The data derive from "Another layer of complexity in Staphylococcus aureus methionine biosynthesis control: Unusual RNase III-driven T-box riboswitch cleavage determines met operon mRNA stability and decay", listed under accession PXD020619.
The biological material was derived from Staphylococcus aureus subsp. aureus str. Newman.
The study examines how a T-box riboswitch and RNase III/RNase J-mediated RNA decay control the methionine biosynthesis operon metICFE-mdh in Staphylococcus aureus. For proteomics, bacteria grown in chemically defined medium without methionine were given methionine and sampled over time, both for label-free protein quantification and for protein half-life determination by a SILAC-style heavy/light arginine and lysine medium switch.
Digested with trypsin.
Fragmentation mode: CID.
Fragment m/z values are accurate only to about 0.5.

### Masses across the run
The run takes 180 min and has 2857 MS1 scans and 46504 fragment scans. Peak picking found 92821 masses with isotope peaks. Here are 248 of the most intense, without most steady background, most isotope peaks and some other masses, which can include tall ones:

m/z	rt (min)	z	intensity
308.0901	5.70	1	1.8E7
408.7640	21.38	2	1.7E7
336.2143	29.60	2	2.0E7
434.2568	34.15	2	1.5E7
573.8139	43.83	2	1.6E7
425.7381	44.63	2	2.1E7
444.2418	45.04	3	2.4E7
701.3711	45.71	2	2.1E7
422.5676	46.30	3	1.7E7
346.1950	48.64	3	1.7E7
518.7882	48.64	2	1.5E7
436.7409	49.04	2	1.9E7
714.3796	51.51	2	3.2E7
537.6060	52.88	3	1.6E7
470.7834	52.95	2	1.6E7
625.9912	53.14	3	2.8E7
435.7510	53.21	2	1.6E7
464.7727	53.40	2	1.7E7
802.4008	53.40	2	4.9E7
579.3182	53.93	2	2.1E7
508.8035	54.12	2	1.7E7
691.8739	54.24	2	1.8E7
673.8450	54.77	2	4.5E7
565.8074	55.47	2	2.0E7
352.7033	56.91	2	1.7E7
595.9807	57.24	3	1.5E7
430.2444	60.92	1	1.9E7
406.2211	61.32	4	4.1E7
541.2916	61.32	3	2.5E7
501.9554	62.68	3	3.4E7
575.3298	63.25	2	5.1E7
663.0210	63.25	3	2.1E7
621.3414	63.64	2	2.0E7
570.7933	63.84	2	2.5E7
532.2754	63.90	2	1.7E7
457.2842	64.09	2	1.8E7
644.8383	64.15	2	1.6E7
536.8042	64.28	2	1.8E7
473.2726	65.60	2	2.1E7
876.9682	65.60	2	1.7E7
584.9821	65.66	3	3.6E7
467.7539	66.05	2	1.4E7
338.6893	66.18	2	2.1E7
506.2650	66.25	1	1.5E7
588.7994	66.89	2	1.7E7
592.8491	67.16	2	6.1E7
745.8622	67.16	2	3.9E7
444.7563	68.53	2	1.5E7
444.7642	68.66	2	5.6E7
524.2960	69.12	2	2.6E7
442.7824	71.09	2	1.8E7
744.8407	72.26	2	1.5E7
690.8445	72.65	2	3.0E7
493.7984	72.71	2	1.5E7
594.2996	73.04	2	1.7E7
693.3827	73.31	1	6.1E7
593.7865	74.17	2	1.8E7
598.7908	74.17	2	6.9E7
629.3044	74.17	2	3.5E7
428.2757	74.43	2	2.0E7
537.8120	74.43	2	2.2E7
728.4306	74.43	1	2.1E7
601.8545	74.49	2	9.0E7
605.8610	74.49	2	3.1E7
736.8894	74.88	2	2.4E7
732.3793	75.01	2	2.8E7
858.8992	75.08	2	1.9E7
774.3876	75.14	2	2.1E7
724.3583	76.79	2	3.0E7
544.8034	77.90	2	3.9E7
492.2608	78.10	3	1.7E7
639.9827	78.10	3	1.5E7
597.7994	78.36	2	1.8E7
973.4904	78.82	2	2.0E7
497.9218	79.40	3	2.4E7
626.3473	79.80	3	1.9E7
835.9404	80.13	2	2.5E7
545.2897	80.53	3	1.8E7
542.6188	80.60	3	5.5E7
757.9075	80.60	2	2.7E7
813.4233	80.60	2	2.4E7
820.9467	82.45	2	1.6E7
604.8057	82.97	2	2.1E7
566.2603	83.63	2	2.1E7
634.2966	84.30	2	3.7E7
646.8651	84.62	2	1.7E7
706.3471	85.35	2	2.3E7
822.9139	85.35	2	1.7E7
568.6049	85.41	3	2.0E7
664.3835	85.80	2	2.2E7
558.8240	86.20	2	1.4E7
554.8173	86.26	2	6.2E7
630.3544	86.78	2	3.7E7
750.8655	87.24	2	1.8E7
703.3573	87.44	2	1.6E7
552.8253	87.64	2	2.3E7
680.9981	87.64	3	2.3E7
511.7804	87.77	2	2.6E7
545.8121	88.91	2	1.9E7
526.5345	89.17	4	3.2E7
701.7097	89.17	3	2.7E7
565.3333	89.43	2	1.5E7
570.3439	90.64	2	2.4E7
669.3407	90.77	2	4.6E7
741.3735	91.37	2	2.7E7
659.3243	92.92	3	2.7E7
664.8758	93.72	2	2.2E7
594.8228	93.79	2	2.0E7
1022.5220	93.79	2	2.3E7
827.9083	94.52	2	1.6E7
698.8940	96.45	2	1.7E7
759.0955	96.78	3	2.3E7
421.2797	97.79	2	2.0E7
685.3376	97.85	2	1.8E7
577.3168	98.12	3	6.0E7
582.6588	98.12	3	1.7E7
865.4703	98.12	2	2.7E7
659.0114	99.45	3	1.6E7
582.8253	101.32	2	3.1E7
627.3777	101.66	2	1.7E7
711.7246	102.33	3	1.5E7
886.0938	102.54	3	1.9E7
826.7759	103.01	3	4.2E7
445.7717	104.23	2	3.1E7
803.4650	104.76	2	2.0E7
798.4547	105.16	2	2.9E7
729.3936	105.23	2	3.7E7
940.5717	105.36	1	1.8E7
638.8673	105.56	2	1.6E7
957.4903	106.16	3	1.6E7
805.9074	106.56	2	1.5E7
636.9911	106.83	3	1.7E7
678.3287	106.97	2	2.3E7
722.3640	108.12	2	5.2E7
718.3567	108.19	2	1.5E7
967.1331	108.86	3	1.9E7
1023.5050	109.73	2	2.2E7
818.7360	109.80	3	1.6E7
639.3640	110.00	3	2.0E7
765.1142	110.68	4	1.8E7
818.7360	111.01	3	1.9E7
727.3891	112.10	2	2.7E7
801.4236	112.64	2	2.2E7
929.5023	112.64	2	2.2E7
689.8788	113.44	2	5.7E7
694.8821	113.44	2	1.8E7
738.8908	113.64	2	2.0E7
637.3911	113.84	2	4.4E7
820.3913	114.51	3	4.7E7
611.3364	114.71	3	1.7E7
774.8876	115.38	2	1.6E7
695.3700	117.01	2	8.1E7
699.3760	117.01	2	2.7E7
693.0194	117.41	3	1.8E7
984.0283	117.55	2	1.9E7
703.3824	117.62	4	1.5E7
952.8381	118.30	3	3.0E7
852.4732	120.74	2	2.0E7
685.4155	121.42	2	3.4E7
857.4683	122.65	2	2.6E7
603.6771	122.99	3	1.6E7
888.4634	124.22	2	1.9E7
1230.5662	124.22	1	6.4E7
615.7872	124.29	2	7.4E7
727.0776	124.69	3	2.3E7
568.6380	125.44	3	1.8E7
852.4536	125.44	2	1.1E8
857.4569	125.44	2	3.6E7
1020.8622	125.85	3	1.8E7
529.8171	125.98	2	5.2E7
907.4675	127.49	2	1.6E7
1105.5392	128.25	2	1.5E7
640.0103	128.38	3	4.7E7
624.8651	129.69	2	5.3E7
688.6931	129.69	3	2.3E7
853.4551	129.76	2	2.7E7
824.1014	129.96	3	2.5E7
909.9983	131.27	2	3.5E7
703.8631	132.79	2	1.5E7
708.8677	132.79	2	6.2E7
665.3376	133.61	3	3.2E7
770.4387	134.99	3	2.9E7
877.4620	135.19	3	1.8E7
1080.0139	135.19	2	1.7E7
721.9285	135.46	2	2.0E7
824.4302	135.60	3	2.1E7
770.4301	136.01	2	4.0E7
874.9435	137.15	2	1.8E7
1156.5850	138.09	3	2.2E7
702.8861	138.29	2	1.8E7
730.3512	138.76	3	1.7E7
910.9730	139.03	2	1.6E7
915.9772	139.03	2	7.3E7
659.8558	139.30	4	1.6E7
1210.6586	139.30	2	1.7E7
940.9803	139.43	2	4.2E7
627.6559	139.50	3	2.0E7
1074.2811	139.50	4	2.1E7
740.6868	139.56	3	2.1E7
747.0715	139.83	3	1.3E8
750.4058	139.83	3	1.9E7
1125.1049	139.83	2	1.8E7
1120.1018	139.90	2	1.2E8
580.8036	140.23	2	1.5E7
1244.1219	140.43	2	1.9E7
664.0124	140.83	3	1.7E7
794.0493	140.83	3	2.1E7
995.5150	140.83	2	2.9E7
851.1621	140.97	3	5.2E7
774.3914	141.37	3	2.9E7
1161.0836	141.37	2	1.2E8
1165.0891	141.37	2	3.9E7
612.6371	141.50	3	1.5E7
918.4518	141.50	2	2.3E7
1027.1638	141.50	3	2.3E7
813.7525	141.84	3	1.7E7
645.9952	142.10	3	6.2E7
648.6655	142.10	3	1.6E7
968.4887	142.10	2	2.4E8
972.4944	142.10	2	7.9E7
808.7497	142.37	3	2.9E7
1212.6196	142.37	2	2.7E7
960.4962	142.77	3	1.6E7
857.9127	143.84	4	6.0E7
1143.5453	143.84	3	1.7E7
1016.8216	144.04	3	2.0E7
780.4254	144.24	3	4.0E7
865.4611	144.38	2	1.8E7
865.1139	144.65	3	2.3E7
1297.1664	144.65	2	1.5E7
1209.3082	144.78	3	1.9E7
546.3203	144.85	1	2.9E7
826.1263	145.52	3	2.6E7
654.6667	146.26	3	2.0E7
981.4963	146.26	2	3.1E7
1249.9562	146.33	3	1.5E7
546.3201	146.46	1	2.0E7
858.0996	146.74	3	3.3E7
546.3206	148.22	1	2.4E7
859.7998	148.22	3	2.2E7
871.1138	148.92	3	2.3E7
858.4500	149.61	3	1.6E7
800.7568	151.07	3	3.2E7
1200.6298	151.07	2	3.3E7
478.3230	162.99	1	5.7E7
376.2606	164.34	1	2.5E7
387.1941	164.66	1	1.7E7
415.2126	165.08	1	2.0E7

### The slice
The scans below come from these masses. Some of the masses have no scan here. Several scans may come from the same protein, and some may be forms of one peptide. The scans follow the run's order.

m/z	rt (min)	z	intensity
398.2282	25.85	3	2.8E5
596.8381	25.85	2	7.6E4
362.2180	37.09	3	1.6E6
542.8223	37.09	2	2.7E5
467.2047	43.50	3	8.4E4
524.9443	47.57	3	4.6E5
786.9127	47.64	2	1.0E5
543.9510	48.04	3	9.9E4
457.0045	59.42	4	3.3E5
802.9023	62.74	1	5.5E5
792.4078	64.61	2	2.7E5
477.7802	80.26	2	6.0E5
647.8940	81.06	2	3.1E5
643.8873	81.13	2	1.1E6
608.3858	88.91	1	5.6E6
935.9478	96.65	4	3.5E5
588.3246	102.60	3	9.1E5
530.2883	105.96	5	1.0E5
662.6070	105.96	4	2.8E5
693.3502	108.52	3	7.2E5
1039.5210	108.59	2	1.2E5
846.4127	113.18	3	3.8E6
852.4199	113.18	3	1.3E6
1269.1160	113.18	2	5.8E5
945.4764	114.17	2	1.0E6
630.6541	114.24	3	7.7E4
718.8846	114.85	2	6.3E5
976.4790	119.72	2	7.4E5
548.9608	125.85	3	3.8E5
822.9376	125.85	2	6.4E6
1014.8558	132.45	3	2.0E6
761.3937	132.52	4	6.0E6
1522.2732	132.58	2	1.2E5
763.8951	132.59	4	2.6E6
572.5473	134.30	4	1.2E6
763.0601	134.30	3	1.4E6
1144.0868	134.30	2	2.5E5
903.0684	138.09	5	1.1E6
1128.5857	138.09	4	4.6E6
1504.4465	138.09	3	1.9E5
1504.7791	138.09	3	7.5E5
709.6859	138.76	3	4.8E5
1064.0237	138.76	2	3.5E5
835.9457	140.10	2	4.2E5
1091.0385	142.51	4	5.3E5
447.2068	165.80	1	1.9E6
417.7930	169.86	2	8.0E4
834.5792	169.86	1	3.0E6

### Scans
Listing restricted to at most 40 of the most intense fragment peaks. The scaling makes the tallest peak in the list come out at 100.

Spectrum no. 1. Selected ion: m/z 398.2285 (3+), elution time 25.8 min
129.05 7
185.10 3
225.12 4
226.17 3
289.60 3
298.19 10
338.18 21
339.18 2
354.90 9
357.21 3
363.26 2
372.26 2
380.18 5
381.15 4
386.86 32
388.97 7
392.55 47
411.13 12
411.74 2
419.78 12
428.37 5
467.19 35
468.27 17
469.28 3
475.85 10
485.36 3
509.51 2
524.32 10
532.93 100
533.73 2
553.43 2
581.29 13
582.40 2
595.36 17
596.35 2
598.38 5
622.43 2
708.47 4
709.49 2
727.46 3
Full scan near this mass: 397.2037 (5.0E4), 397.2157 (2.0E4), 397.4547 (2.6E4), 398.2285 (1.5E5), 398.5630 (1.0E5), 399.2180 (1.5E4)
ID: KNEIIKEYR
Est. probability: 0.99
Fragment matches:
| m/z | ion |
|---|---|
| 225.12 | b2-H2O |
| 298.19 | y4²⁺ |
| 338.18 | y2 |
| 354.90 | y5²⁺ or b6-H2O²⁺ |
| 372.26 | b3 |
| 392.55 | parent-H2O³⁺ |
| 411.13 | y6²⁺ |
| 428.37 | b7²⁺ |
| 467.19 | y3 |
| 475.85 | y7²⁺ |
| 485.36 | b4 |
| 532.93 | y8²⁺ |
| 595.36 | y4 |
| 596.35 | y4+i |
| 598.38 | b5 |

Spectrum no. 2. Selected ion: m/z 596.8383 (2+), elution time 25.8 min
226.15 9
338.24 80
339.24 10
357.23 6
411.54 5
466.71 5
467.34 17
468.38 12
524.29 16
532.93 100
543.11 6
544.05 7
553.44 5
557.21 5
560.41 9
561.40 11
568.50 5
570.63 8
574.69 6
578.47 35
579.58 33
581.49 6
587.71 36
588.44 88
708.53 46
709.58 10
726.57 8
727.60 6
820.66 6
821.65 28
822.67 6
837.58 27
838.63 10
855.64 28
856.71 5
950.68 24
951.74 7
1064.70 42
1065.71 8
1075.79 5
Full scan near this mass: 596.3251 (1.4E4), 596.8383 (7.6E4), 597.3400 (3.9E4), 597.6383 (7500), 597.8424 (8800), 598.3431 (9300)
Same neutral mass as scan 1, at another charge and at about the same time. The peaks in common include scan 1's y2, y3, y6²⁺ and y8²⁺.
ID: KNEIIKEYR
Est. probability: 0.99
Fragment matches:
| m/z | ion |
|---|---|
| 226.15 | b2-NH3 |
| 338.24 | y2 |
| 411.54 | y6²⁺ |
| 467.34 | y3 |
| 532.93 | y8²⁺ |
| 581.49 | b5-NH3 |
| 587.71 | parent-H2O²⁺ |
| 708.53 | y5 |
| 726.57 | b6 |
| 821.65 | y6 |
| 822.67 | y6+i |
| 837.58 | b7-H2O |
| 838.63 | b7-H2O+i |
| 855.64 | b7 |
| 856.71 | b7+i |
| 950.68 | y7 |
| 951.74 | y7+i |
| 1064.70 | y8 |
| 1065.71 | y8+i |

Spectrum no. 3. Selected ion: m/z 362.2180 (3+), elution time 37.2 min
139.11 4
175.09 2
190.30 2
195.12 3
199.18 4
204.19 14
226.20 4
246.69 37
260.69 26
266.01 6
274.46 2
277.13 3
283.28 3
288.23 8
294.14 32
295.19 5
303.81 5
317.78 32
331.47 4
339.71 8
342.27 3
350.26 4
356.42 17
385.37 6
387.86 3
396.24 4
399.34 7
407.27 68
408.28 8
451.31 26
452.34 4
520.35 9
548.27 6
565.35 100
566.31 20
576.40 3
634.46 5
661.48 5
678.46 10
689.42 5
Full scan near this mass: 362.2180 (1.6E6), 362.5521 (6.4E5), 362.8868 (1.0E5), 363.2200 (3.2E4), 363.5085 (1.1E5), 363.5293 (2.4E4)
ID: RHLLNYLR
Est. probability: 0.99
Fragment matches:
| m/z | ion |
|---|---|
| 175.09 | y1 |
| 204.19 | b3²⁺ |
| 226.20 | y3²⁺ |
| 260.69 | b4²⁺ |
| 277.13 | b2-NH3 |
| 283.28 | y4²⁺ |
| 288.23 | y2 |
| 294.14 | b2 |
| 317.78 | b5²⁺ |
| 339.71 | y5²⁺ |
| 356.42 | parent-H2O³⁺ |
| 396.24 | y6²⁺ |
| 399.34 | b6²⁺ |
| 407.27 | b3 |
| 408.28 | b3+i |
| 451.31 | y3 |
| 452.34 | y3+i |
| 520.35 | b4 |
| 548.27 | y4-NH3 |
| 565.35 | y4 |
| 566.31 | y4+i |
| 634.46 | b5 |
| 678.46 | y5 |

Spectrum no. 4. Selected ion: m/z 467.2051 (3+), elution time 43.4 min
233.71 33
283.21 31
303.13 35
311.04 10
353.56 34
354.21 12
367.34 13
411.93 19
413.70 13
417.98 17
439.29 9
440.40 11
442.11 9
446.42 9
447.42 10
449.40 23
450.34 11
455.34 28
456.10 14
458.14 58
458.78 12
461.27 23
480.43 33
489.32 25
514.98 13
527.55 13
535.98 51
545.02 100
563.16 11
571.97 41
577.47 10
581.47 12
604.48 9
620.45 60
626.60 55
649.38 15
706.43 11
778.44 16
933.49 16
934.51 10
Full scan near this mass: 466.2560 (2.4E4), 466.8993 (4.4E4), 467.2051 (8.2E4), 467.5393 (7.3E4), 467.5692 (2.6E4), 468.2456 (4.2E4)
ID: C(cam)PNIHEC(cam)WGAR
Est. probability: 0.99
Fragment matches:
| m/z | ion |
|---|---|
| 303.13 | y3 |
| 354.21 | b3-H2O |
| 367.34 | b6-H2O²⁺ |
| 447.42 | b7-H2O²⁺ |
| 449.40 | y7-H2O²⁺ |
| 458.14 | y7²⁺ |
| 461.27 | parent-H2O³⁺ |
| 489.32 | y4 |
| 514.98 | y8²⁺ |
| 571.97 | y9²⁺ |
| 604.48 | b10-H2O²⁺ or b5-H2O |
| 620.45 | y10²⁺ |
| 649.38 | y5 |
| 778.44 | y6 |

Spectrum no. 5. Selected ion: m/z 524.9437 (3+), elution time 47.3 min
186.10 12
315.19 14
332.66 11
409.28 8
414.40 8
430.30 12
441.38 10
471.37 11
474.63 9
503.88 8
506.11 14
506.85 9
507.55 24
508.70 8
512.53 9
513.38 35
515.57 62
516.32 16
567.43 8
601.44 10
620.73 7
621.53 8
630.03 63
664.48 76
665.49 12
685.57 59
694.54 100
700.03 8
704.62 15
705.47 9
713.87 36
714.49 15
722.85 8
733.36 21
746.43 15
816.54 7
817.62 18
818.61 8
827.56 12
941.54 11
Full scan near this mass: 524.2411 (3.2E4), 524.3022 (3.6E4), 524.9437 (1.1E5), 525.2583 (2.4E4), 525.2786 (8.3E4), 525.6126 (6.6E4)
ID: GKEGFINYPHSPVK
Est. probability: 0.99
Fragment matches:
| m/z | ion |
|---|---|
| 186.10 | b2 |
| 315.19 | b3 |
| 332.66 | y6²⁺ |
| 414.40 | y7²⁺ |
| 430.30 | y4 |
| 471.37 | y8²⁺ |
| 503.88 | b9²⁺ |
| 506.11 | y13³⁺ |
| 567.43 | y5 |
| 601.44 | y10²⁺ |
| 620.73 | y11-H2O²⁺ |
| 630.03 | y11²⁺ |
| 664.48 | y6 or b12²⁺ |
| 685.57 | y12-H2O²⁺ |
| 694.54 | y12²⁺ |
| 713.87 | b13²⁺ |
| 746.43 | b7 |
| 827.56 | y7 |
| 941.54 | y8 |

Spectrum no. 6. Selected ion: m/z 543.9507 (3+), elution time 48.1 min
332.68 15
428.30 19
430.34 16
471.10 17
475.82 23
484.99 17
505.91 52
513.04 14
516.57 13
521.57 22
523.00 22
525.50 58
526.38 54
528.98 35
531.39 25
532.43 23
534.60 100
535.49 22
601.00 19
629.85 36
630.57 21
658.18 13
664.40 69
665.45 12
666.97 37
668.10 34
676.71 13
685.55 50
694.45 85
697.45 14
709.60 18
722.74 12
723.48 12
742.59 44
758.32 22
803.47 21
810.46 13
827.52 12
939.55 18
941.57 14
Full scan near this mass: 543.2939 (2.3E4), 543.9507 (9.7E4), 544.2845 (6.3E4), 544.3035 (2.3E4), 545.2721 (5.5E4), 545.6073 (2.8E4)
Compared with scan 5, the neutral mass is about 57.02 Da heavier. Shared peaks include that scan's y4, y6²⁺, y7, y8, y8²⁺, y11²⁺, y12²⁺ and y13³⁺. Shifted by that mass, divided by the ion's charge: scan 5's b7 to 803.47, b13²⁺ to 742.59.
ID: (cam)-GKEGFINYPHSPVK
Est. probability: 0.65
Fragment matches:
| m/z | ion |
|---|---|
| 332.68 | y6²⁺ |
| 430.34 | y4 |
| 471.10 | y8²⁺ |
| 505.91 | y13³⁺ |
| 601.00 | b10²⁺ |
| 629.85 | y11²⁺ |
| 664.40 | y6 |
| 665.45 | y6+i |
| 694.45 | y12²⁺ |
| 742.59 | b13²⁺ |
| 758.32 | y13²⁺ |
| 803.47 | b7 |
| 827.52 | y7 |
| 941.57 | y8 |

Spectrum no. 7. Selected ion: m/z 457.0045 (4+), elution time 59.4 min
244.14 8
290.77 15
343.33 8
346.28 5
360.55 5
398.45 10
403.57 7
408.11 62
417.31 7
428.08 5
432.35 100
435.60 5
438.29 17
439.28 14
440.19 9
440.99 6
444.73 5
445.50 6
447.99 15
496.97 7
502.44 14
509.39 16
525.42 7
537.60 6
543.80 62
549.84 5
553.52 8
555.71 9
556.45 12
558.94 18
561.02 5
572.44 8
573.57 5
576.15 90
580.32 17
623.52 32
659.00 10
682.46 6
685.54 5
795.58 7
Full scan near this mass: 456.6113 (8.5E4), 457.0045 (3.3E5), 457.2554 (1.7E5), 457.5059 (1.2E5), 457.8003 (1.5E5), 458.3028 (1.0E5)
ID: VPHRDDLIGLEAAYKK
Est. probability: 0.99
Fragment matches:
| m/z | ion |
|---|---|
| 290.77 | y5²⁺ |
| 417.31 | b7²⁺ |
| 438.29 | y3 |
| 496.97 | y9²⁺ |
| 502.44 | b9²⁺ |
| 509.39 | y4 |
| 543.80 | y14³⁺ |
| 553.52 | y10²⁺ |
| 558.94 | b10²⁺ |
| 576.15 | y15³⁺ |
| 580.32 | y5 |
| 623.52 | b11²⁺ |
| 659.00 | b12²⁺ |

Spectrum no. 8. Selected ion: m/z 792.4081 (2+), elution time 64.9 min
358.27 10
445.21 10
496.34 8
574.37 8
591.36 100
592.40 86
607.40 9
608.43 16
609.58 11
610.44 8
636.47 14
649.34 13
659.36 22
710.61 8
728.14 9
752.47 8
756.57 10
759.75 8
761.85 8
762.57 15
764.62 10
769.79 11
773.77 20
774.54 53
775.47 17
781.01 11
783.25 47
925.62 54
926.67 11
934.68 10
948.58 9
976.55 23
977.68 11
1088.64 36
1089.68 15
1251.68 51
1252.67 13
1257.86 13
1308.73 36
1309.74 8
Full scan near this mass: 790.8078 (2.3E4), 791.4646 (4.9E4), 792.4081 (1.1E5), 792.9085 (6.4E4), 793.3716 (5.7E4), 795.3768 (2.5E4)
ID: (cam)-IRPVISSDYYGKE
Est. probability: 0.65
Fragment matches:
| m/z | ion |
|---|---|
| 496.34 | y4 |
| 608.43 | a5 |
| 636.47 | b5 |
| 659.36 | y5 |
| 774.54 | y6 |
| 775.47 | y6+i |
| 783.25 | parent-H2O²⁺ |
| 925.62 | b8 |
| 926.67 | b8+i |
| 948.58 | y8 |
| 1088.64 | b9 |
| 1089.68 | b9+i |
| 1251.68 | b10 |
| 1252.67 | b10+i |
| 1308.73 | b11 |
| 1309.74 | b11+i |

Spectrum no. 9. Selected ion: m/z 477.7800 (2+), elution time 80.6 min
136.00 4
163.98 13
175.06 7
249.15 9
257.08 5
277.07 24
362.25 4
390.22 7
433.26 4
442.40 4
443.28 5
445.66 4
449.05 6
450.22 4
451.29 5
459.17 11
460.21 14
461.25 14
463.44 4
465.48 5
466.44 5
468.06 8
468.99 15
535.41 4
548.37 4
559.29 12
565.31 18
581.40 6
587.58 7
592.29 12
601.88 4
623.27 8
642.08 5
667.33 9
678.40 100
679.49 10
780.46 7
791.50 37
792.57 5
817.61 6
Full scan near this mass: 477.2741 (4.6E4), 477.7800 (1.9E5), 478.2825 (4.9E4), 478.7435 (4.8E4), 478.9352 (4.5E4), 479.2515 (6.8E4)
Relative to scan 3, this peptide measures about 130.09 Da lighter. The peaks in common include scan 3's y1, y3, y4 and y5. Moved by the same mass: scan 3's b2 to 163.98 (b1 here), b3 to 277.07 (b2 here), b4 to 390.22 (b3 here).
ID: (+26)-HLLNYLR
Est. probability: 0.85
Fragment matches:
| m/z | ion |
|---|---|
| 163.98 | b1 |
| 175.06 | y1 |
| 249.15 | a2 |
| 277.07 | b2 |
| 362.25 | a3 |
| 390.22 | b3 |
| 433.26 | y3-H2O |
| 451.29 | y3 |
| 468.99 | parent-H2O²⁺ |
| 565.31 | y4 |
| 667.33 | b5 |
| 678.40 | y5 |
| 679.49 | y5+i |
| 780.46 | b6 |
| 791.50 | y6 |
| 792.57 | y6+i |

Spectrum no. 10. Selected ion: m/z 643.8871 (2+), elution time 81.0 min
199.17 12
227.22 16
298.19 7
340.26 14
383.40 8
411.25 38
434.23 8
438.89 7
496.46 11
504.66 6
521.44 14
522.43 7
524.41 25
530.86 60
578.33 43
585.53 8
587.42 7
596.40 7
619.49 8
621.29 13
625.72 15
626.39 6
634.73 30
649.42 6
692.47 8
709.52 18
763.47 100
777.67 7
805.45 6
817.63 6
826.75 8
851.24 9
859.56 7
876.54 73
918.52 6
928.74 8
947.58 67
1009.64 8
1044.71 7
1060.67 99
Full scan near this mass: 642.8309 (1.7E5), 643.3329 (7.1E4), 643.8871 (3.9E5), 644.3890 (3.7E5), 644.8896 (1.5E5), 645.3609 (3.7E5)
ID: LILAINAGSSSLK
Est. probability: 0.99
Fragment matches:
| m/z | ion |
|---|---|
| 199.17 | a2 |
| 227.22 | b2 |
| 340.26 | b3 |
| 383.40 | a4 |
| 411.25 | b4 |
| 434.23 | y4 |
| 438.89 | y9²⁺ |
| 496.46 | a5 |
| 521.44 | y5 |
| 524.41 | b5 |
| 530.86 | y11²⁺ |
| 578.33 | y6 |
| 587.42 | y12²⁺ |
| 634.73 | parent-H2O²⁺ |
| 649.42 | y7 |
| 692.47 | b7-NH3 |
| 709.52 | b7 |
| 763.47 | y8 |
| 859.56 | y9-NH3 |
| 876.54 | y9 |
| 947.58 | y10 |
| 1009.64 | b11-H2O |
| 1060.67 | y11 |

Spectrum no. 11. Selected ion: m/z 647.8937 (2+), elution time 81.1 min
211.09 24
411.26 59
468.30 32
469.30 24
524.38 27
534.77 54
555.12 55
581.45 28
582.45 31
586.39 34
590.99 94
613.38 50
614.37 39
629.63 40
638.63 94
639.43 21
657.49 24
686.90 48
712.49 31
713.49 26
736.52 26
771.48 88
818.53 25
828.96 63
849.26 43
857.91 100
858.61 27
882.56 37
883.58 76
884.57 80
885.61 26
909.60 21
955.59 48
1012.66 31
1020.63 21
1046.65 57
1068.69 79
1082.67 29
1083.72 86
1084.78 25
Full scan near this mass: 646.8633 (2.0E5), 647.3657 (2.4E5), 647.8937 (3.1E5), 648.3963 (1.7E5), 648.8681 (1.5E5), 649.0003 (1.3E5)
Compared with scan 10, this peptide measures about 8.01 Da heavier. Recurring here: that scan's b4 and b5. Moved by the same mass: scan 10's y6 to 586.39, y7 to 657.49, y8 to 771.48, y9 to 884.57, y10 to 955.59.
ID: LILAINAGSSSLK(+8)
Est. probability: 0.99
Fragment matches:
| m/z | ion |
|---|---|
| 411.26 | b4 |
| 524.38 | b5 |
| 586.39 | y6 |
| 657.49 | y7 |
| 771.48 | y8 |
| 884.57 | y9 |
| 885.61 | y9+i |
| 955.59 | y10 |
| 1068.69 | y11 |

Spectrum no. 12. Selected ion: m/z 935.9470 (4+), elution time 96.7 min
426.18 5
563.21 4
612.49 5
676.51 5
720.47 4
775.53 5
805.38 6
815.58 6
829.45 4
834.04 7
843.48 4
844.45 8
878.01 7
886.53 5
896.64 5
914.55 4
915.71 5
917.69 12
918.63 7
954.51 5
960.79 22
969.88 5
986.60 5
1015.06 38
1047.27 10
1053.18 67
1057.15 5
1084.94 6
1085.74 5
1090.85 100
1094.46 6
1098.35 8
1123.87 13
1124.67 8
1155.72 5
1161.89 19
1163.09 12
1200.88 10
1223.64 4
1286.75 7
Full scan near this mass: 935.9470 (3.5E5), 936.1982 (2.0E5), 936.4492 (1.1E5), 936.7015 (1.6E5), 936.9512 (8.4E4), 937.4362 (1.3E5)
ID: no peptide assigned

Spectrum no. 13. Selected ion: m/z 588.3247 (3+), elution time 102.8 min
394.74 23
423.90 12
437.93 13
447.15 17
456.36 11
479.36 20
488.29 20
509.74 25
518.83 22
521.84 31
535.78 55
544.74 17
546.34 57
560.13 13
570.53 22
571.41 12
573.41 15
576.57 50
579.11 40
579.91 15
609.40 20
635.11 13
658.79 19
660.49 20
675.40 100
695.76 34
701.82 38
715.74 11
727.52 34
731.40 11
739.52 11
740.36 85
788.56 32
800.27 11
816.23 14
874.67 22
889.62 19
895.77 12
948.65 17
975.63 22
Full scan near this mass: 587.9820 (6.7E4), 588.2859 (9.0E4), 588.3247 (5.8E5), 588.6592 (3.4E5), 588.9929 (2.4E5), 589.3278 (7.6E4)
ID: IGLKDSIFTIEVNGEK
Est. probability: 0.99
Fragment matches:
| m/z | ion |
|---|---|
| 394.74 | y7²⁺ |
| 437.93 | b8²⁺ |
| 447.15 | y4 |
| 479.36 | b9-H2O²⁺ |
| 488.29 | b9²⁺ or y13-H2O³⁺ |
| 518.83 | y9²⁺ |
| 546.34 | y5 |
| 609.40 | b11²⁺ |
| 675.40 | y6 |
| 727.52 | b7 |
| 740.36 | y13²⁺ |
| 788.56 | y7 |
| 874.67 | b8 |
| 889.62 | y8 |
| 975.63 | b9 |

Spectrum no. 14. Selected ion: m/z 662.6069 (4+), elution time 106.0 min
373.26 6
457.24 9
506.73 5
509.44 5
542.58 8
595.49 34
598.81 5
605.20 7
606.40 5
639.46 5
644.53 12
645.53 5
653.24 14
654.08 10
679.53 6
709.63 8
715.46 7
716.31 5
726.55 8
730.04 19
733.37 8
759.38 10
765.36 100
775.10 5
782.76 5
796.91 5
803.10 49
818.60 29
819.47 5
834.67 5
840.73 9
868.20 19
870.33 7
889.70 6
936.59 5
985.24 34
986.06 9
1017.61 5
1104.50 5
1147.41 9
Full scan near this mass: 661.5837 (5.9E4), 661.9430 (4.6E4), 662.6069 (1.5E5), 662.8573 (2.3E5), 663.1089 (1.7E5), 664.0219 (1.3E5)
ID: KLLPNIPHVAIFDTAFHQTMPEK
Est. probability: 0.99
Fragment matches:
| m/z | ion |
|---|---|
| 373.26 | y3 |
| 457.24 | b8²⁺ |
| 509.44 | y8²⁺ |
| 542.58 | b10²⁺ |
| 595.49 | y10²⁺ |
| 598.81 | b11²⁺ |
| 605.20 | y5 |
| 653.24 | y11²⁺ |
| 679.53 | b6 |
| 726.55 | y12²⁺ |
| 730.04 | b13²⁺ |
| 733.37 | y6 |
| 765.36 | y20³⁺ |
| 782.76 | y13²⁺ |
| 803.10 | y21³⁺ |
| 818.60 | y14²⁺ |
| 840.73 | y22³⁺ |
| 868.20 | y15²⁺ |
| 870.33 | y7 |
| 889.70 | b16²⁺ |
| 936.59 | y16²⁺ |
| 985.24 | y17²⁺ |
| 1017.61 | y8 |
| 1147.41 | y20²⁺ |

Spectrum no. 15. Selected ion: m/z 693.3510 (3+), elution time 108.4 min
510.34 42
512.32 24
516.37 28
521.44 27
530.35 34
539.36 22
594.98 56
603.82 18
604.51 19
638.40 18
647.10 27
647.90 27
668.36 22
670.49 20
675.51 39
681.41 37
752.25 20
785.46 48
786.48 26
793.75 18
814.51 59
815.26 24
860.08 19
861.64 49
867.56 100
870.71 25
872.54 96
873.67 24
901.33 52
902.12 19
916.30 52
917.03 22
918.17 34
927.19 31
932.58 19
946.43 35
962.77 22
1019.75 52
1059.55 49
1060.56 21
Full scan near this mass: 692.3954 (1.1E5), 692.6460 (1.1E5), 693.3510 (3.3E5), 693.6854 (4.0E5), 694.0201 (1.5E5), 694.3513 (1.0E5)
ID: TIYHTGDTGLFSDMSLIAK(+8)
Est. probability: 0.99
Fragment matches:
| m/z | ion |
|---|---|
| 510.34 | y9²⁺ |
| 521.44 | b10-H2O²⁺ or y5-H2O |
| 530.35 | b10²⁺ |
| 539.36 | y5 |
| 603.82 | b11²⁺ |
| 638.40 | b12-H2O²⁺ |
| 670.49 | y6 |
| 785.46 | y7 |
| 786.48 | y7+i |
| 870.71 | b16²⁺ |
| 872.54 | y8 |
| 873.67 | y8+i |
| 918.17 | b17-H2O²⁺ |
| 927.19 | b17²⁺ |
| 932.58 | y17²⁺ |
| 946.43 | b9 |
| 962.77 | b18²⁺ |
| 1059.55 | b10 |
| 1060.56 | b10+i |

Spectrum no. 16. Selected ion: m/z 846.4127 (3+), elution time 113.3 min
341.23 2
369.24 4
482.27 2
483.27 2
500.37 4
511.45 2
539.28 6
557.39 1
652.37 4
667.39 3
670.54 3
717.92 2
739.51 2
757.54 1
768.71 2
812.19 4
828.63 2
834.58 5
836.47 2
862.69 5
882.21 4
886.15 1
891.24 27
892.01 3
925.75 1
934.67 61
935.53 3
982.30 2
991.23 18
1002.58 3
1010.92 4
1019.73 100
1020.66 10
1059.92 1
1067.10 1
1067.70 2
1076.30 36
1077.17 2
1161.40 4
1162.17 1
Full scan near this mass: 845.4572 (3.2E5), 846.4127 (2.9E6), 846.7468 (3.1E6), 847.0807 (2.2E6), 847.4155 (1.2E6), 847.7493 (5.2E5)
ID: ESGLLGLSGTSSDLRDLSEEAESGK
Est. probability: 0.99
Fragment matches:
| m/z | ion |
|---|---|
| 369.24 | b4-H2O |
| 482.27 | b5-H2O |
| 500.37 | b5 |
| 539.28 | b6-H2O |
| 652.37 | b7-H2O |
| 667.39 | y12²⁺ |
| 670.54 | b7 |
| 717.92 | y21³⁺ |
| 812.19 | y15²⁺ |
| 836.47 | y8 |
| 862.69 | y16²⁺ |
| 882.21 | y17-H2O²⁺ |
| 891.24 | y17²⁺ |
| 934.67 | y18²⁺ |
| 991.23 | y19²⁺ |
| 1002.58 | b11 |
| 1019.73 | y20²⁺ |
| 1076.30 | y21²⁺ |
| 1161.40 | y23²⁺ |

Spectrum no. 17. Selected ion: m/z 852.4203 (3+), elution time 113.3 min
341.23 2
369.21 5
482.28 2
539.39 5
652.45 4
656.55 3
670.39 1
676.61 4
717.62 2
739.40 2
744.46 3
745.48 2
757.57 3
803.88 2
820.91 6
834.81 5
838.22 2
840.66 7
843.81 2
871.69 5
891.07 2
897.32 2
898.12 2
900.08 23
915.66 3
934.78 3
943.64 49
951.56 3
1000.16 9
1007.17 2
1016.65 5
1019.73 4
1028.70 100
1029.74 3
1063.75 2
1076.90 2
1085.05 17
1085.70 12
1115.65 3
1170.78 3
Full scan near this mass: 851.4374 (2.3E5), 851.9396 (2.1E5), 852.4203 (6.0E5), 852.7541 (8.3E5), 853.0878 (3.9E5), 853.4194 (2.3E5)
Against scan 16, this peptide measures about 18.02 Da heavier. Shifted by that mass, divided by the ion's charge: scan 16's y12²⁺ to 676.61, y15²⁺ to 820.91, y16²⁺ to 871.69, y18²⁺ to 943.64, y19²⁺ to 1000.16.
ID: ESGLLGLSGTSSDLR(+10)DLSEEAESGK(+8)
Est. probability: 0.90
Fragment matches:
| m/z | ion |
|---|---|
| 539.39 | b6-H2O |
| 652.45 | b7-H2O |
| 676.61 | y12²⁺ |
| 820.91 | y15²⁺ |
| 871.69 | y16²⁺ |
| 900.08 | y17²⁺ or b18²⁺ |
| 915.66 | b10 |
| 943.64 | y18²⁺ |
| 1000.16 | y19²⁺ |
| 1019.73 | y20-H2O²⁺ |
| 1028.70 | y20²⁺ |
| 1085.05 | y21²⁺ |

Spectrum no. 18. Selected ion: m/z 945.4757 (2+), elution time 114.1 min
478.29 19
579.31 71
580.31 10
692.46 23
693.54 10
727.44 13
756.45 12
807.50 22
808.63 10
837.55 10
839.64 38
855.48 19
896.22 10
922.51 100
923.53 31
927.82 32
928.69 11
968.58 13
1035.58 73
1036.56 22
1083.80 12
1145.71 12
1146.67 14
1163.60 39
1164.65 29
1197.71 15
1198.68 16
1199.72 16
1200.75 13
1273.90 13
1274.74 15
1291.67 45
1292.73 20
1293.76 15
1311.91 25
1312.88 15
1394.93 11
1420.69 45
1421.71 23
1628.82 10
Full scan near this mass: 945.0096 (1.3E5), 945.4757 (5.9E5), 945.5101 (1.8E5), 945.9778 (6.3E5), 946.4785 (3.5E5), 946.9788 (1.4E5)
ID: VLGSLEQQIDDITTDSR
Est. probability: 0.99
Fragment matches:
| m/z | ion |
|---|---|
| 478.29 | y4 |
| 579.31 | y5 |
| 580.31 | y5+i |
| 692.46 | y6 |
| 693.54 | y6+i |
| 727.44 | b7 |
| 807.50 | y7 |
| 808.63 | y7+i |
| 837.55 | b8-H2O |
| 839.64 | y15²⁺ |
| 855.48 | b8 |
| 896.22 | y16²⁺ |
| 922.51 | y8 |
| 923.53 | y8+i |
| 968.58 | b9 |
| 1035.58 | y9 |
| 1036.56 | y9+i |
| 1145.71 | y10-H2O |
| 1146.67 | y10-NH3 |
| 1163.60 | y10 |
| 1164.65 | y10+i |
| 1198.68 | b11 |
| 1274.74 | y11-NH3 |
| 1291.67 | y11 |
| 1292.73 | y11+i |
| 1420.69 | y12 |
| 1421.71 | y12+i |
| 1628.82 | b15 |

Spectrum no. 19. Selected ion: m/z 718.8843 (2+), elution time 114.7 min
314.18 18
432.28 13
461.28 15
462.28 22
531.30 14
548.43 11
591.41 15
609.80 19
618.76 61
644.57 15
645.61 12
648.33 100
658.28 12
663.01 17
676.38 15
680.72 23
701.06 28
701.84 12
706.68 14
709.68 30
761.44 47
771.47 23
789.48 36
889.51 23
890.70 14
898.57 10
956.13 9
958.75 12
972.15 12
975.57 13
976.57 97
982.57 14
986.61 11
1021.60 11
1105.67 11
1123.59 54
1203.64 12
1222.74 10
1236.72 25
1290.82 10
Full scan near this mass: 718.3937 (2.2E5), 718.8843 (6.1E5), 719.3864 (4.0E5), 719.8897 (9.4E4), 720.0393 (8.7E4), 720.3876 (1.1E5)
ID: SLLFSQLGEDLSK
Est. probability: 0.99
Fragment matches:
| m/z | ion |
|---|---|
| 314.18 | b3 |
| 461.28 | b4 |
| 462.28 | y4 |
| 531.30 | b5-NH3 |
| 548.43 | b5 |
| 591.41 | y5 |
| 618.76 | y11²⁺ |
| 648.33 | y6 |
| 676.38 | b6 |
| 709.68 | parent-H2O²⁺ |
| 761.44 | y7 |
| 771.47 | b7-H2O |
| 789.48 | b7 |
| 889.51 | y8 |
| 890.70 | y8+i |
| 975.57 | b9 |
| 976.57 | y9 |
| 1105.67 | y10-H2O |
| 1123.59 | y10 |
| 1203.64 | b11 |
| 1236.72 | y11 |
| 1290.82 | b12 |

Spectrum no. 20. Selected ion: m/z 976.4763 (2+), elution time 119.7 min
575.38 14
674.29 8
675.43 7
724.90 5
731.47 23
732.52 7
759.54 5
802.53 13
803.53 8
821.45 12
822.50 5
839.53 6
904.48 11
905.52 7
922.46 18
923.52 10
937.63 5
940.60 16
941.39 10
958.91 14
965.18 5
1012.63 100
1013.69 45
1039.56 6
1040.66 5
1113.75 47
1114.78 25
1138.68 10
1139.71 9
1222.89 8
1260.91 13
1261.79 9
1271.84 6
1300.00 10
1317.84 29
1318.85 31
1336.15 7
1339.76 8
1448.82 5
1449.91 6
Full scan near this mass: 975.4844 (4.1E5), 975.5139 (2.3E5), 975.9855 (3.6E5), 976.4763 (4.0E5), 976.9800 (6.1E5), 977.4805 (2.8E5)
ID: SIDTSMGFTPLAGVTMGTR(+10)
Est. probability: 0.99
Fragment matches:
| m/z | ion |
|---|---|
| 575.38 | y5 |
| 724.90 | y14²⁺ |
| 731.47 | y7 |
| 732.52 | y7+i |
| 759.54 | y15-H2O²⁺ |
| 802.53 | y8 |
| 803.53 | y8+i |
| 821.45 | b8-H2O |
| 822.50 | b8-H2O+i |
| 839.53 | b8 |
| 922.46 | b9-H2O |
| 923.52 | b9-H2O+i |
| 940.60 | b9 |
| 1012.63 | y10 |
| 1013.69 | y10+i |
| 1113.75 | y11 |
| 1114.78 | y11+i |
| 1260.91 | y12 |
| 1261.79 | y12+i |
| 1317.84 | y13 |
| 1448.82 | y14 |

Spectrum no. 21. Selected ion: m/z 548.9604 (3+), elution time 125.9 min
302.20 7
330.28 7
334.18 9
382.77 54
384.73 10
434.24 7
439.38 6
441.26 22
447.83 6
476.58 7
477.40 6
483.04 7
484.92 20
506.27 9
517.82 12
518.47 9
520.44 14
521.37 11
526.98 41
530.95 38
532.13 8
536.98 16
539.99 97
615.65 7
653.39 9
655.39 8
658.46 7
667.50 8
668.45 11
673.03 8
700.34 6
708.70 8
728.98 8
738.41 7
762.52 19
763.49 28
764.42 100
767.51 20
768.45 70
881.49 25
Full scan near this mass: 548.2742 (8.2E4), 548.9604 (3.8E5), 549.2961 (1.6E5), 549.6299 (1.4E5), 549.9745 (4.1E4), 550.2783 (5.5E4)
ID: SGNIDPALIPFIMEK
Est. probability: 0.85
Other possibilities: SGNLDPALIPFIMEK [0.05]
The I/L forms fit the peaks equally well.
Fragment matches (best match):
| m/z | ion |
|---|---|
| 334.18 | y5²⁺ |
| 382.77 | y6²⁺ |
| 384.73 | b8²⁺ |
| 439.38 | y7²⁺ |
| 441.26 | b9²⁺ |
| 520.44 | y4 |
| 655.39 | b7 |
| 667.50 | y5 |
| 764.42 | y6 |
| 768.45 | b8 |
| 881.49 | b9 |

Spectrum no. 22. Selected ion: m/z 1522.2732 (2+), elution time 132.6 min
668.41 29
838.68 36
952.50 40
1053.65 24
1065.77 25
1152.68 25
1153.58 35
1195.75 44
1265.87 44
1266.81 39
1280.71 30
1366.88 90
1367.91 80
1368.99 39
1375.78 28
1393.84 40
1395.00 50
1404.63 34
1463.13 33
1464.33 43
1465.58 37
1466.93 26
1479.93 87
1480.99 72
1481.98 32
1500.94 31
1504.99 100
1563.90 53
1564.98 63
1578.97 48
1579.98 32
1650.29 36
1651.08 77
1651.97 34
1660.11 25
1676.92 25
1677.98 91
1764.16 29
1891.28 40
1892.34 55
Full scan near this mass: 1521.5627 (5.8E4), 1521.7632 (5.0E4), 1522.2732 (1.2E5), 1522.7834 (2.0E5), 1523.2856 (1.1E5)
ID: VHETDTGSPEVQIAVLTAEIN(deam)AVNEHLR
Est. probability: 0.70
Other possibilities: VHETDTGSPEVQIAVLTAEINAVNEHLR at M+1 [0.05]
Fragment matches (best match):
| m/z | ion |
|---|---|
| 668.41 | y5 |
| 838.68 | y7 |
| 1053.65 | b10 |
| 1152.68 | b11 |
| 1195.75 | y10 |
| 1280.71 | b12 |
| 1367.91 | y12 |
| 1368.99 | y12+i |
| 1375.78 | b13-H2O |
| 1393.84 | b13 |
| 1404.63 | y26²⁺ |
| 1480.99 | y13 |
| 1481.98 | y13+i |
| 1563.90 | b15 |
| 1564.98 | b15+i |
| 1579.98 | y14 |
| 1651.08 | y15 |
| 1651.97 | y15+i |
| 1660.11 | b16-NH3 |
| 1676.92 | b16 |
| 1764.16 | y16 |
| 1892.34 | y17 |

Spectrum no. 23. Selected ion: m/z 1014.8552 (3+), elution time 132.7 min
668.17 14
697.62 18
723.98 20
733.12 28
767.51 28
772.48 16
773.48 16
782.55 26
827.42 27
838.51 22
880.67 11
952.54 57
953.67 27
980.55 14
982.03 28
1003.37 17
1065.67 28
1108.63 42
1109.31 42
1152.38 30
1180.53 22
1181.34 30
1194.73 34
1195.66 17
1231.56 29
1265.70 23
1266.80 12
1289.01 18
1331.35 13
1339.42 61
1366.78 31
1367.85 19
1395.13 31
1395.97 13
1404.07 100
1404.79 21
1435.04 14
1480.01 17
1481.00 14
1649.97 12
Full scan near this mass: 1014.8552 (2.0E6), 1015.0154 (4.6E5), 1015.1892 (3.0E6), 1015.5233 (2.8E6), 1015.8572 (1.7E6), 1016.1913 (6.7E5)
ID: VHETDTGSPEVQIAVLTAEINAVNEHLR
Est. probability: 0.99
Fragment matches:
| m/z | ion |
|---|---|
| 697.62 | b13²⁺ |
| 723.98 | b14-H2O²⁺ |
| 733.12 | b14²⁺ |
| 767.51 | y6 |
| 782.55 | b15²⁺ |
| 827.42 | b8 |
| 838.51 | y7 |
| 880.67 | b17-H2O²⁺ |
| 952.54 | y8 |
| 953.67 | y8+i |
| 980.55 | b19-H2O²⁺ |
| 982.03 | y27³⁺ |
| 1065.67 | y9 |
| 1108.63 | y20²⁺ |
| 1152.38 | y21²⁺ |
| 1180.53 | y22²⁺ |
| 1194.73 | y10 |
| 1195.66 | y10+i |
| 1231.56 | y23²⁺ |
| 1265.70 | y11 |
| 1266.80 | y11+i |
| 1289.01 | y24²⁺ |
| 1339.42 | y25²⁺ |
| 1366.78 | y12 |
| 1367.85 | y12+i |
| 1404.07 | y26²⁺ |
| 1435.04 | b27²⁺ |
| 1649.97 | y15 |

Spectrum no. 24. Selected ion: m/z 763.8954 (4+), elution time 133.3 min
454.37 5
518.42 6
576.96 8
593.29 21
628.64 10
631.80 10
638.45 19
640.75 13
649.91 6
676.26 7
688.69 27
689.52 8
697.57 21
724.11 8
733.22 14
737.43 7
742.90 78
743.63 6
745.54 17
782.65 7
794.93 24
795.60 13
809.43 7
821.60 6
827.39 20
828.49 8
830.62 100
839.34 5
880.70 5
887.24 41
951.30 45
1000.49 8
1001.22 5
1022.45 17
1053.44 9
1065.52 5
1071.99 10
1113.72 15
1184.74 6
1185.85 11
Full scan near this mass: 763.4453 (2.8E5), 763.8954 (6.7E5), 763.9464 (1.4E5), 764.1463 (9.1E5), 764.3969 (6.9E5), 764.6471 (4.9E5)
Relative to scan 23, this peptide measures about 10.01 Da heavier. Shared peaks include scan 23's b8, b13²⁺, b14²⁺ and b15²⁺. Shifted by that mass, divided by the ion's charge: that scan's y20²⁺ to 1113.72, y22²⁺ to 1185.85.
ID: VHETDTGSPEVQIAVLTAEINAVNEHLR(+10)
Est. probability: 0.90
Fragment matches:
| m/z | ion |
|---|---|
| 576.96 | b11²⁺ |
| 638.45 | y11²⁺ |
| 640.75 | b12²⁺ |
| 697.57 | b13²⁺ |
| 724.11 | b14-H2O²⁺ |
| 733.22 | b14²⁺ |
| 742.90 | y20³⁺ |
| 745.54 | y13²⁺ |
| 782.65 | b15²⁺ |
| 794.93 | y14²⁺ |
| 809.43 | b8-H2O |
| 821.60 | y15-H2O²⁺ |
| 827.39 | b8 |
| 828.49 | b8+i |
| 830.62 | y15²⁺ |
| 887.24 | y16²⁺ |
| 951.30 | y17²⁺ |
| 1000.49 | y18²⁺ |
| 1053.44 | b10 |
| 1113.72 | y20²⁺ |
| 1185.85 | y22²⁺ |

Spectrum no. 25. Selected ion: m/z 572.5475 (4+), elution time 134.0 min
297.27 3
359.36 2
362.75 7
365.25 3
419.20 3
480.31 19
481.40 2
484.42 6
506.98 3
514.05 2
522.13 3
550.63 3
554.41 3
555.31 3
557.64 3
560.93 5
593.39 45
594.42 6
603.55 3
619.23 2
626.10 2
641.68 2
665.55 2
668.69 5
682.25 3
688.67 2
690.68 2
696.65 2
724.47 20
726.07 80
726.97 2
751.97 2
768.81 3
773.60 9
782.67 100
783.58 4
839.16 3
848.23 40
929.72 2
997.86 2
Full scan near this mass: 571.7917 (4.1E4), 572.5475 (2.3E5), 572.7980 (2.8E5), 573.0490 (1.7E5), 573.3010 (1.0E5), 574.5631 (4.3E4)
ID: TVQDIKDHVEAVDIMLDAFK
Est. probability: 0.99
Fragment matches:
| m/z | ion |
|---|---|
| 297.27 | y5²⁺ |
| 362.75 | y6²⁺ |
| 365.25 | y3 |
| 480.31 | y4 |
| 481.40 | y4+i |
| 593.39 | y5 |
| 594.42 | y5+i |
| 724.47 | y6 |
| 726.07 | b13²⁺ |
| 773.60 | b14-H2O²⁺ |
| 782.67 | b14²⁺ |
| 848.23 | b15²⁺ |

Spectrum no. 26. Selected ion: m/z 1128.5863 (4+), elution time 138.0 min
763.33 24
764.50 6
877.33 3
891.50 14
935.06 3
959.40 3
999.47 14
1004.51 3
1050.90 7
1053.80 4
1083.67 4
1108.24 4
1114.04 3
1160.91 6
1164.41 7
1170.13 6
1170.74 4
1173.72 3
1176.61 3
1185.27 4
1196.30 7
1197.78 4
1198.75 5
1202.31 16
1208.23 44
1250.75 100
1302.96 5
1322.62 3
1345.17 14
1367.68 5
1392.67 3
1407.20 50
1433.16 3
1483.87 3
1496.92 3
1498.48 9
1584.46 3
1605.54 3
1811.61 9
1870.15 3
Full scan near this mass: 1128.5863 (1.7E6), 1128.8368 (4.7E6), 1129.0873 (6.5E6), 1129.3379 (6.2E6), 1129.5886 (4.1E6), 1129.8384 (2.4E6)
ID: ISVPIHYDTFPLIEQDPQQFKDAVNVGDVQILKPGESVQF
Est. probability: 0.90
Fragment matches:
| m/z | ion |
|---|---|
| 763.33 | y7 |
| 764.50 | y7+i |
| 891.50 | y8 |
| 935.06 | b16²⁺ |
| 999.47 | b26³⁺ |
| 1004.51 | y9 |
| 1173.72 | b10 |
| 1185.27 | b20²⁺ |
| 1250.75 | b33³⁺ |
| 1345.17 | b36³⁺ or y12 |
| 1407.20 | b38³⁺ |
| 1496.92 | b13 |
| 1498.48 | b26²⁺ |
| 1584.46 | b28²⁺ |

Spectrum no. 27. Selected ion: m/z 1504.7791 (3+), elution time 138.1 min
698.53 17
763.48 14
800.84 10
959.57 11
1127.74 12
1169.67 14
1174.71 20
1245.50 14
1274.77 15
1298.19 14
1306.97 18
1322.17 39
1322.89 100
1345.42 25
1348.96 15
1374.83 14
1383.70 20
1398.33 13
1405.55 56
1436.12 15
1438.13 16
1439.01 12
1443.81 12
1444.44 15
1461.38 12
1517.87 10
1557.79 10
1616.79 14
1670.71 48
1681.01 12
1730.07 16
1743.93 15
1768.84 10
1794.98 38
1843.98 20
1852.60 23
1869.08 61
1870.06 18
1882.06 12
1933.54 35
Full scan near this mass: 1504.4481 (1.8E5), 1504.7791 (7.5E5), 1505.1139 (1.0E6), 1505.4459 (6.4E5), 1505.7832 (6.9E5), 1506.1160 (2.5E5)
ID: ISVPIHYDTFPLIEQDPQQFKDAVNVGDVQILKPGESVQF at M+1
Est. probability: 0.25
Other possibilities: ISVPIHYDTFPLIEQDPQQFKDAVNVGDVQ(deam)ILKPGESVQF [0.10]
Fragment matches (best match):
| m/z | ion |
|---|---|
| 763.48 | y7 |
| 1245.50 | y11 |
| 1306.97 | b22²⁺ |
| 1322.17 | y24²⁺ |
| 1383.70 | b12 |
| 1438.13 | y38³⁺ |
| 1443.81 | y26²⁺ |
| 1517.87 | b27-H2O²⁺ |
| 1730.07 | y16 |
| 1869.08 | b16 |
| 1870.06 | b16+i |
| 1882.06 | y18-H2O |

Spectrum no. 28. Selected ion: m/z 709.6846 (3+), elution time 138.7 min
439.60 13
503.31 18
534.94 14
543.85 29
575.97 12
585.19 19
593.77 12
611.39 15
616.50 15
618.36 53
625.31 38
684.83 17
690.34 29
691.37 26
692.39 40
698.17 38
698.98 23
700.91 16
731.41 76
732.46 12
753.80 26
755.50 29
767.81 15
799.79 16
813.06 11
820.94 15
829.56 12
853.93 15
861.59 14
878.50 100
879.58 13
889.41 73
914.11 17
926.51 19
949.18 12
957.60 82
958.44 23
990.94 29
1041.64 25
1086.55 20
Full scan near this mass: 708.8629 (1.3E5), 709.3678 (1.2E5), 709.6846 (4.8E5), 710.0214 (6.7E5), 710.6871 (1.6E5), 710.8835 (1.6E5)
ID: VNSWKDVEQYFLDNIEK
Est. probability: 0.99
Fragment matches:
| m/z | ion |
|---|---|
| 503.31 | y4 |
| 534.94 | b9-H2O²⁺ |
| 543.85 | b9²⁺ |
| 585.19 | y9²⁺ |
| 616.50 | b10-H2O²⁺ |
| 618.36 | y5 |
| 625.31 | b10²⁺ |
| 731.41 | y6 |
| 732.46 | y6+i |
| 755.50 | b12²⁺ |
| 813.06 | b13²⁺ |
| 820.94 | y13²⁺ |
| 829.56 | b7 |
| 878.50 | y7 |
| 879.58 | y7+i |
| 914.11 | y14²⁺ |
| 926.51 | b15²⁺ |
| 957.60 | y15²⁺ |
| 990.94 | b16²⁺ |
| 1041.64 | y8 |
| 1086.55 | b9 |

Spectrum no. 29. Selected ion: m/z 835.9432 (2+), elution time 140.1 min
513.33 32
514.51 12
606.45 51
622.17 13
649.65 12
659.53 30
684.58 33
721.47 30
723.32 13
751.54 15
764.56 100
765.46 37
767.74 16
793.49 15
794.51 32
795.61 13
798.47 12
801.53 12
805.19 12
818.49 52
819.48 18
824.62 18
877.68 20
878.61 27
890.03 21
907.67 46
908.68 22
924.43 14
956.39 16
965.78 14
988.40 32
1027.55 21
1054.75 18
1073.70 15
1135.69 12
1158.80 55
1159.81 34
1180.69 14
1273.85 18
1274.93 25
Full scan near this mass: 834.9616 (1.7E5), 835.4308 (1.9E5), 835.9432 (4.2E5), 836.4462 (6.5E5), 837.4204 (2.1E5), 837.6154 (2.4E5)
ID: (+26)-SGNIDPALIPFIMEK
Est. probability: 0.30
Fragment matches:
| m/z | ion |
|---|---|
| 513.33 | b5 |
| 514.51 | b5+i |
| 764.56 | y6 |
| 765.46 | y6+i |
| 794.51 | b8 |
| 795.61 | b8+i |
| 877.68 | y7 |
| 907.67 | b9 |
| 908.68 | b9+i |
| 1158.80 | y10 |
| 1159.81 | y10+i |
| 1273.85 | y11 |

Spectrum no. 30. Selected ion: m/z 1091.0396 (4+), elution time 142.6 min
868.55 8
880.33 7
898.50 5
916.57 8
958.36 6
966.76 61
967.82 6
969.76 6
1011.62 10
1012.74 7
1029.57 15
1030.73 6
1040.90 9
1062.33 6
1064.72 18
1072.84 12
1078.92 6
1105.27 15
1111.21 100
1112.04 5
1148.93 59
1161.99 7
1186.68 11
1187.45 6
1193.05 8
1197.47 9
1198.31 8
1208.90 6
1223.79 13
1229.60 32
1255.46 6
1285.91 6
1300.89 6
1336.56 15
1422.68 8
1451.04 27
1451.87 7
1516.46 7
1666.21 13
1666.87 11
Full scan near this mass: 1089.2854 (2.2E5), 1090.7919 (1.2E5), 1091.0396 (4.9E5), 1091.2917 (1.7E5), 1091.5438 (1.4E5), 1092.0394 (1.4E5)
ID: NPFTTIEILPSDMGGDYDALETLMASRPDILNHNIETVR at M+2
Est. probability: 0.40
Other possibilities: NPFTTIEILPSDMGGDYDALETLMASRPDILNHN(deam)IETVR at M+1 [0.30]; NPFTTIEILPSDMGGDYDALETLMASRPDILN(deam)HNIETVR at M+1 [0.20]
Deamidation and a 13C precursor both add about 1 Da.
Fragment matches (best match):
| m/z | ion |
|---|---|
| 868.55 | y7 |
| 898.50 | b8-H2O |
| 916.57 | b8 |
| 1011.62 | b9-H2O or y27³⁺ |
| 1029.57 | b9 |
| 1030.73 | b9+i |
| 1040.90 | y18²⁺ |
| 1105.27 | y19²⁺ |
| 1111.21 | y30³⁺ |
| 1148.93 | y31³⁺ |
| 1161.99 | y20²⁺ |
| 1186.68 | y32³⁺ |
| 1197.47 | y21²⁺ |
| 1208.90 | y10 |
| 1229.60 | y33³⁺ |
| 1336.56 | y23²⁺ |
| 1451.04 | y26²⁺ |
| 1516.46 | y27²⁺ |
| 1666.21 | y30²⁺ |

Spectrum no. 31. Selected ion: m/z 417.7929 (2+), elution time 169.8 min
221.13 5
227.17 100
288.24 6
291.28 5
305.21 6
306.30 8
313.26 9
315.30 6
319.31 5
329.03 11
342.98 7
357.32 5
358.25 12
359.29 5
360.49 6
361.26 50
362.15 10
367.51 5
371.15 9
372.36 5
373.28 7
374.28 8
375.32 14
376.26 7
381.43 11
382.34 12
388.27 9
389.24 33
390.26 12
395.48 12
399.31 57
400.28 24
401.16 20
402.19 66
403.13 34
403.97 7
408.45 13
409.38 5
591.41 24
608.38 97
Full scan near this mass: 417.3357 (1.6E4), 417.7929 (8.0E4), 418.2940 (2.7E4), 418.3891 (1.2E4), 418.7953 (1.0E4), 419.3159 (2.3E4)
ID: IIAK(+8)VFK(+8)
Est. probability: 0.90
Fragment matches:
| m/z | ion |
|---|---|
| 227.17 | b2 |
| 361.26 | y6²⁺ |
| 591.41 | y5-NH3 |
| 608.38 | y5 |

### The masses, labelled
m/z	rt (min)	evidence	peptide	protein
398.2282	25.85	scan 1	KNEIIKEYR	rpsO
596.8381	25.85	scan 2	KNEIIKEYR	rpsO
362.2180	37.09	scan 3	RHLLNYLR	rpsO
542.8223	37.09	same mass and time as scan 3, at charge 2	RHLLNYLR	rpsO
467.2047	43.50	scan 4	C(cam)PNIHEC(cam)WGAR	lipA
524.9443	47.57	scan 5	GKEGFINYPHSPVK	ackA
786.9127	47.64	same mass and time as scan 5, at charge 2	GKEGFINYPHSPVK	ackA
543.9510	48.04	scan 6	(cam)-GKEGFINYPHSPVK (uncertain)	ackA, if the peptide is right
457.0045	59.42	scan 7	VPHRDDLIGLEAAYKK	murE
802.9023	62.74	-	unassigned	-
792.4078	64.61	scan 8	(cam)-IRPVISSDYYGKE (uncertain)	rpoZ, if the peptide is right
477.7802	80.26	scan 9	(+26)-HLLNYLR	rpsO
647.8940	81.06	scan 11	LILAINAGSSSLK(+8)	ackA
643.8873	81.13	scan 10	LILAINAGSSSLK	ackA
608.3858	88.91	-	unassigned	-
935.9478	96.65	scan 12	unassigned	-
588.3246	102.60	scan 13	IGLKDSIFTIEVNGEK	ackA
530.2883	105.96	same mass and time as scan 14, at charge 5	KLLPNIPHVAIFDTAFHQTMPEK	ackA
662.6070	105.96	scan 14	KLLPNIPHVAIFDTAFHQTMPEK	ackA
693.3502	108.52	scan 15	TIYHTGDTGLFSDMSLIAK(+8)	NWMN_1601
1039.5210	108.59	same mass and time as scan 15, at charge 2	TIYHTGDTGLFSDMSLIAK(+8)	NWMN_1601
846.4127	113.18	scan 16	ESGLLGLSGTSSDLRDLSEEAESGK	ackA
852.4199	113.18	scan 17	ESGLLGLSGTSSDLR(+10)DLSEEAESGK(+8)	ackA
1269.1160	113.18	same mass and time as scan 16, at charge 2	ESGLLGLSGTSSDLRDLSEEAESGK	ackA
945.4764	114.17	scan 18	VLGSLEQQIDDITTDSR	murE
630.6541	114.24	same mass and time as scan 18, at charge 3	VLGSLEQQIDDITTDSR	murE
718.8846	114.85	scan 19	SLLFSQLGEDLSK	murE
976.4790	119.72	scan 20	SIDTSMGFTPLAGVTMGTR(+10)	ackA
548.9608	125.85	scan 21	SGNIDPALIPFIMEK	ackA
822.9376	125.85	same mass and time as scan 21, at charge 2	SGNIDPALIPFIMEK	ackA
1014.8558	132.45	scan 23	VHETDTGSPEVQIAVLTAEINAVNEHLR	rpsO
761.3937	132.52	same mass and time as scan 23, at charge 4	VHETDTGSPEVQIAVLTAEINAVNEHLR	rpsO
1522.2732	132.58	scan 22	VHETDTGSPEVQIAVLTAEIN(deam)AVNEHLR (uncertain)	rpsO, if the peptide is right
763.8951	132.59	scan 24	VHETDTGSPEVQIAVLTAEINAVNEHLR(+10)	rpsO
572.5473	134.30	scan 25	TVQDIKDHVEAVDIMLDAFK	ackA
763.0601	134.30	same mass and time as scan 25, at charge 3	TVQDIKDHVEAVDIMLDAFK	ackA
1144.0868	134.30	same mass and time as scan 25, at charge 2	TVQDIKDHVEAVDIMLDAFK	ackA
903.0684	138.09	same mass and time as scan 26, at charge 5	ISVPIHYDTFPLIEQDPQQFKDAVNVGDVQILKPGESVQF	NWMN_1601
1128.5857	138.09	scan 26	ISVPIHYDTFPLIEQDPQQFKDAVNVGDVQILKPGESVQF	NWMN_1601
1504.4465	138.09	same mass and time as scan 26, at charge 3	ISVPIHYDTFPLIEQDPQQFKDAVNVGDVQILKPGESVQF	NWMN_1601
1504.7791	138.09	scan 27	ISVPIHYDTFPLIEQDPQQFKDAVNVGDVQILKPGESVQF at M+1 (only a guess)	NWMN_1601, if the peptide is right
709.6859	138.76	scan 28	VNSWKDVEQYFLDNIEK	SAV0725
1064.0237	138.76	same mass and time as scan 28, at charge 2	VNSWKDVEQYFLDNIEK	SAV0725
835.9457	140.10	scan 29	(+26)-SGNIDPALIPFIMEK (only a guess)	ackA, if the peptide is right
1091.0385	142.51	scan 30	NPFTTIEILPSDMGGDYDALETLMASRPDILNHNIETVR at M+2 (uncertain)	lipA
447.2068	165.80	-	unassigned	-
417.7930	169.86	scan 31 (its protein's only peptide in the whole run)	IIAK(+8)VFK(+8)	DUF927 domain-containing protein (A0A6G4ISV9) (rests on one peptide)
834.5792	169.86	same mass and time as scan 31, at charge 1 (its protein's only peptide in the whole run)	IIAK(+8)VFK(+8)	DUF927 domain-containing protein (A0A6G4ISV9) (rests on one peptide)

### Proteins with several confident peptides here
- Scans 1, 2, 3, 9, 23 and 24: 4 peptides of Small ribosomal subunit protein uS15 (rpsO, A6QGH2). These scans cover residues 8-44 and 64-71 of its 89 residues. Scan 22 may belong here too.
- Scans 4 and 30: 2 peptides of Lipoyl synthase (lipA, A6QFD6). These scans cover residues 46-56 and 134-172 of its 305 residues.
- Scans 5, 10, 11, 13, 14, 16, 17, 20, 21 and 25: 8 peptides of Acetate kinase (ackA, A6QHP5). These scans cover residues 4-16, 36-51, 54-73, 135-157, 222-255, 270-294 and 364-377 of its 400 residues. Scans 6 and 29 may belong here too.
- Scans 7, 18 and 19: 3 peptides of UDP-N-acetylmuramoyl-L-alanyl-D-glutamate--L-lysine ligase (murE, P65479). These scans cover residues 15-31, 220-232 and 471-486 of its 494 residues.
- Scans 15 and 26: 2 peptides of UPF0173 metal-dependent hydrolase NWMN_1601 (NWMN_1601, A6QHP1). These scans cover residues 138-156 and 190-229 of its 229 residues. Scan 27 may belong here too.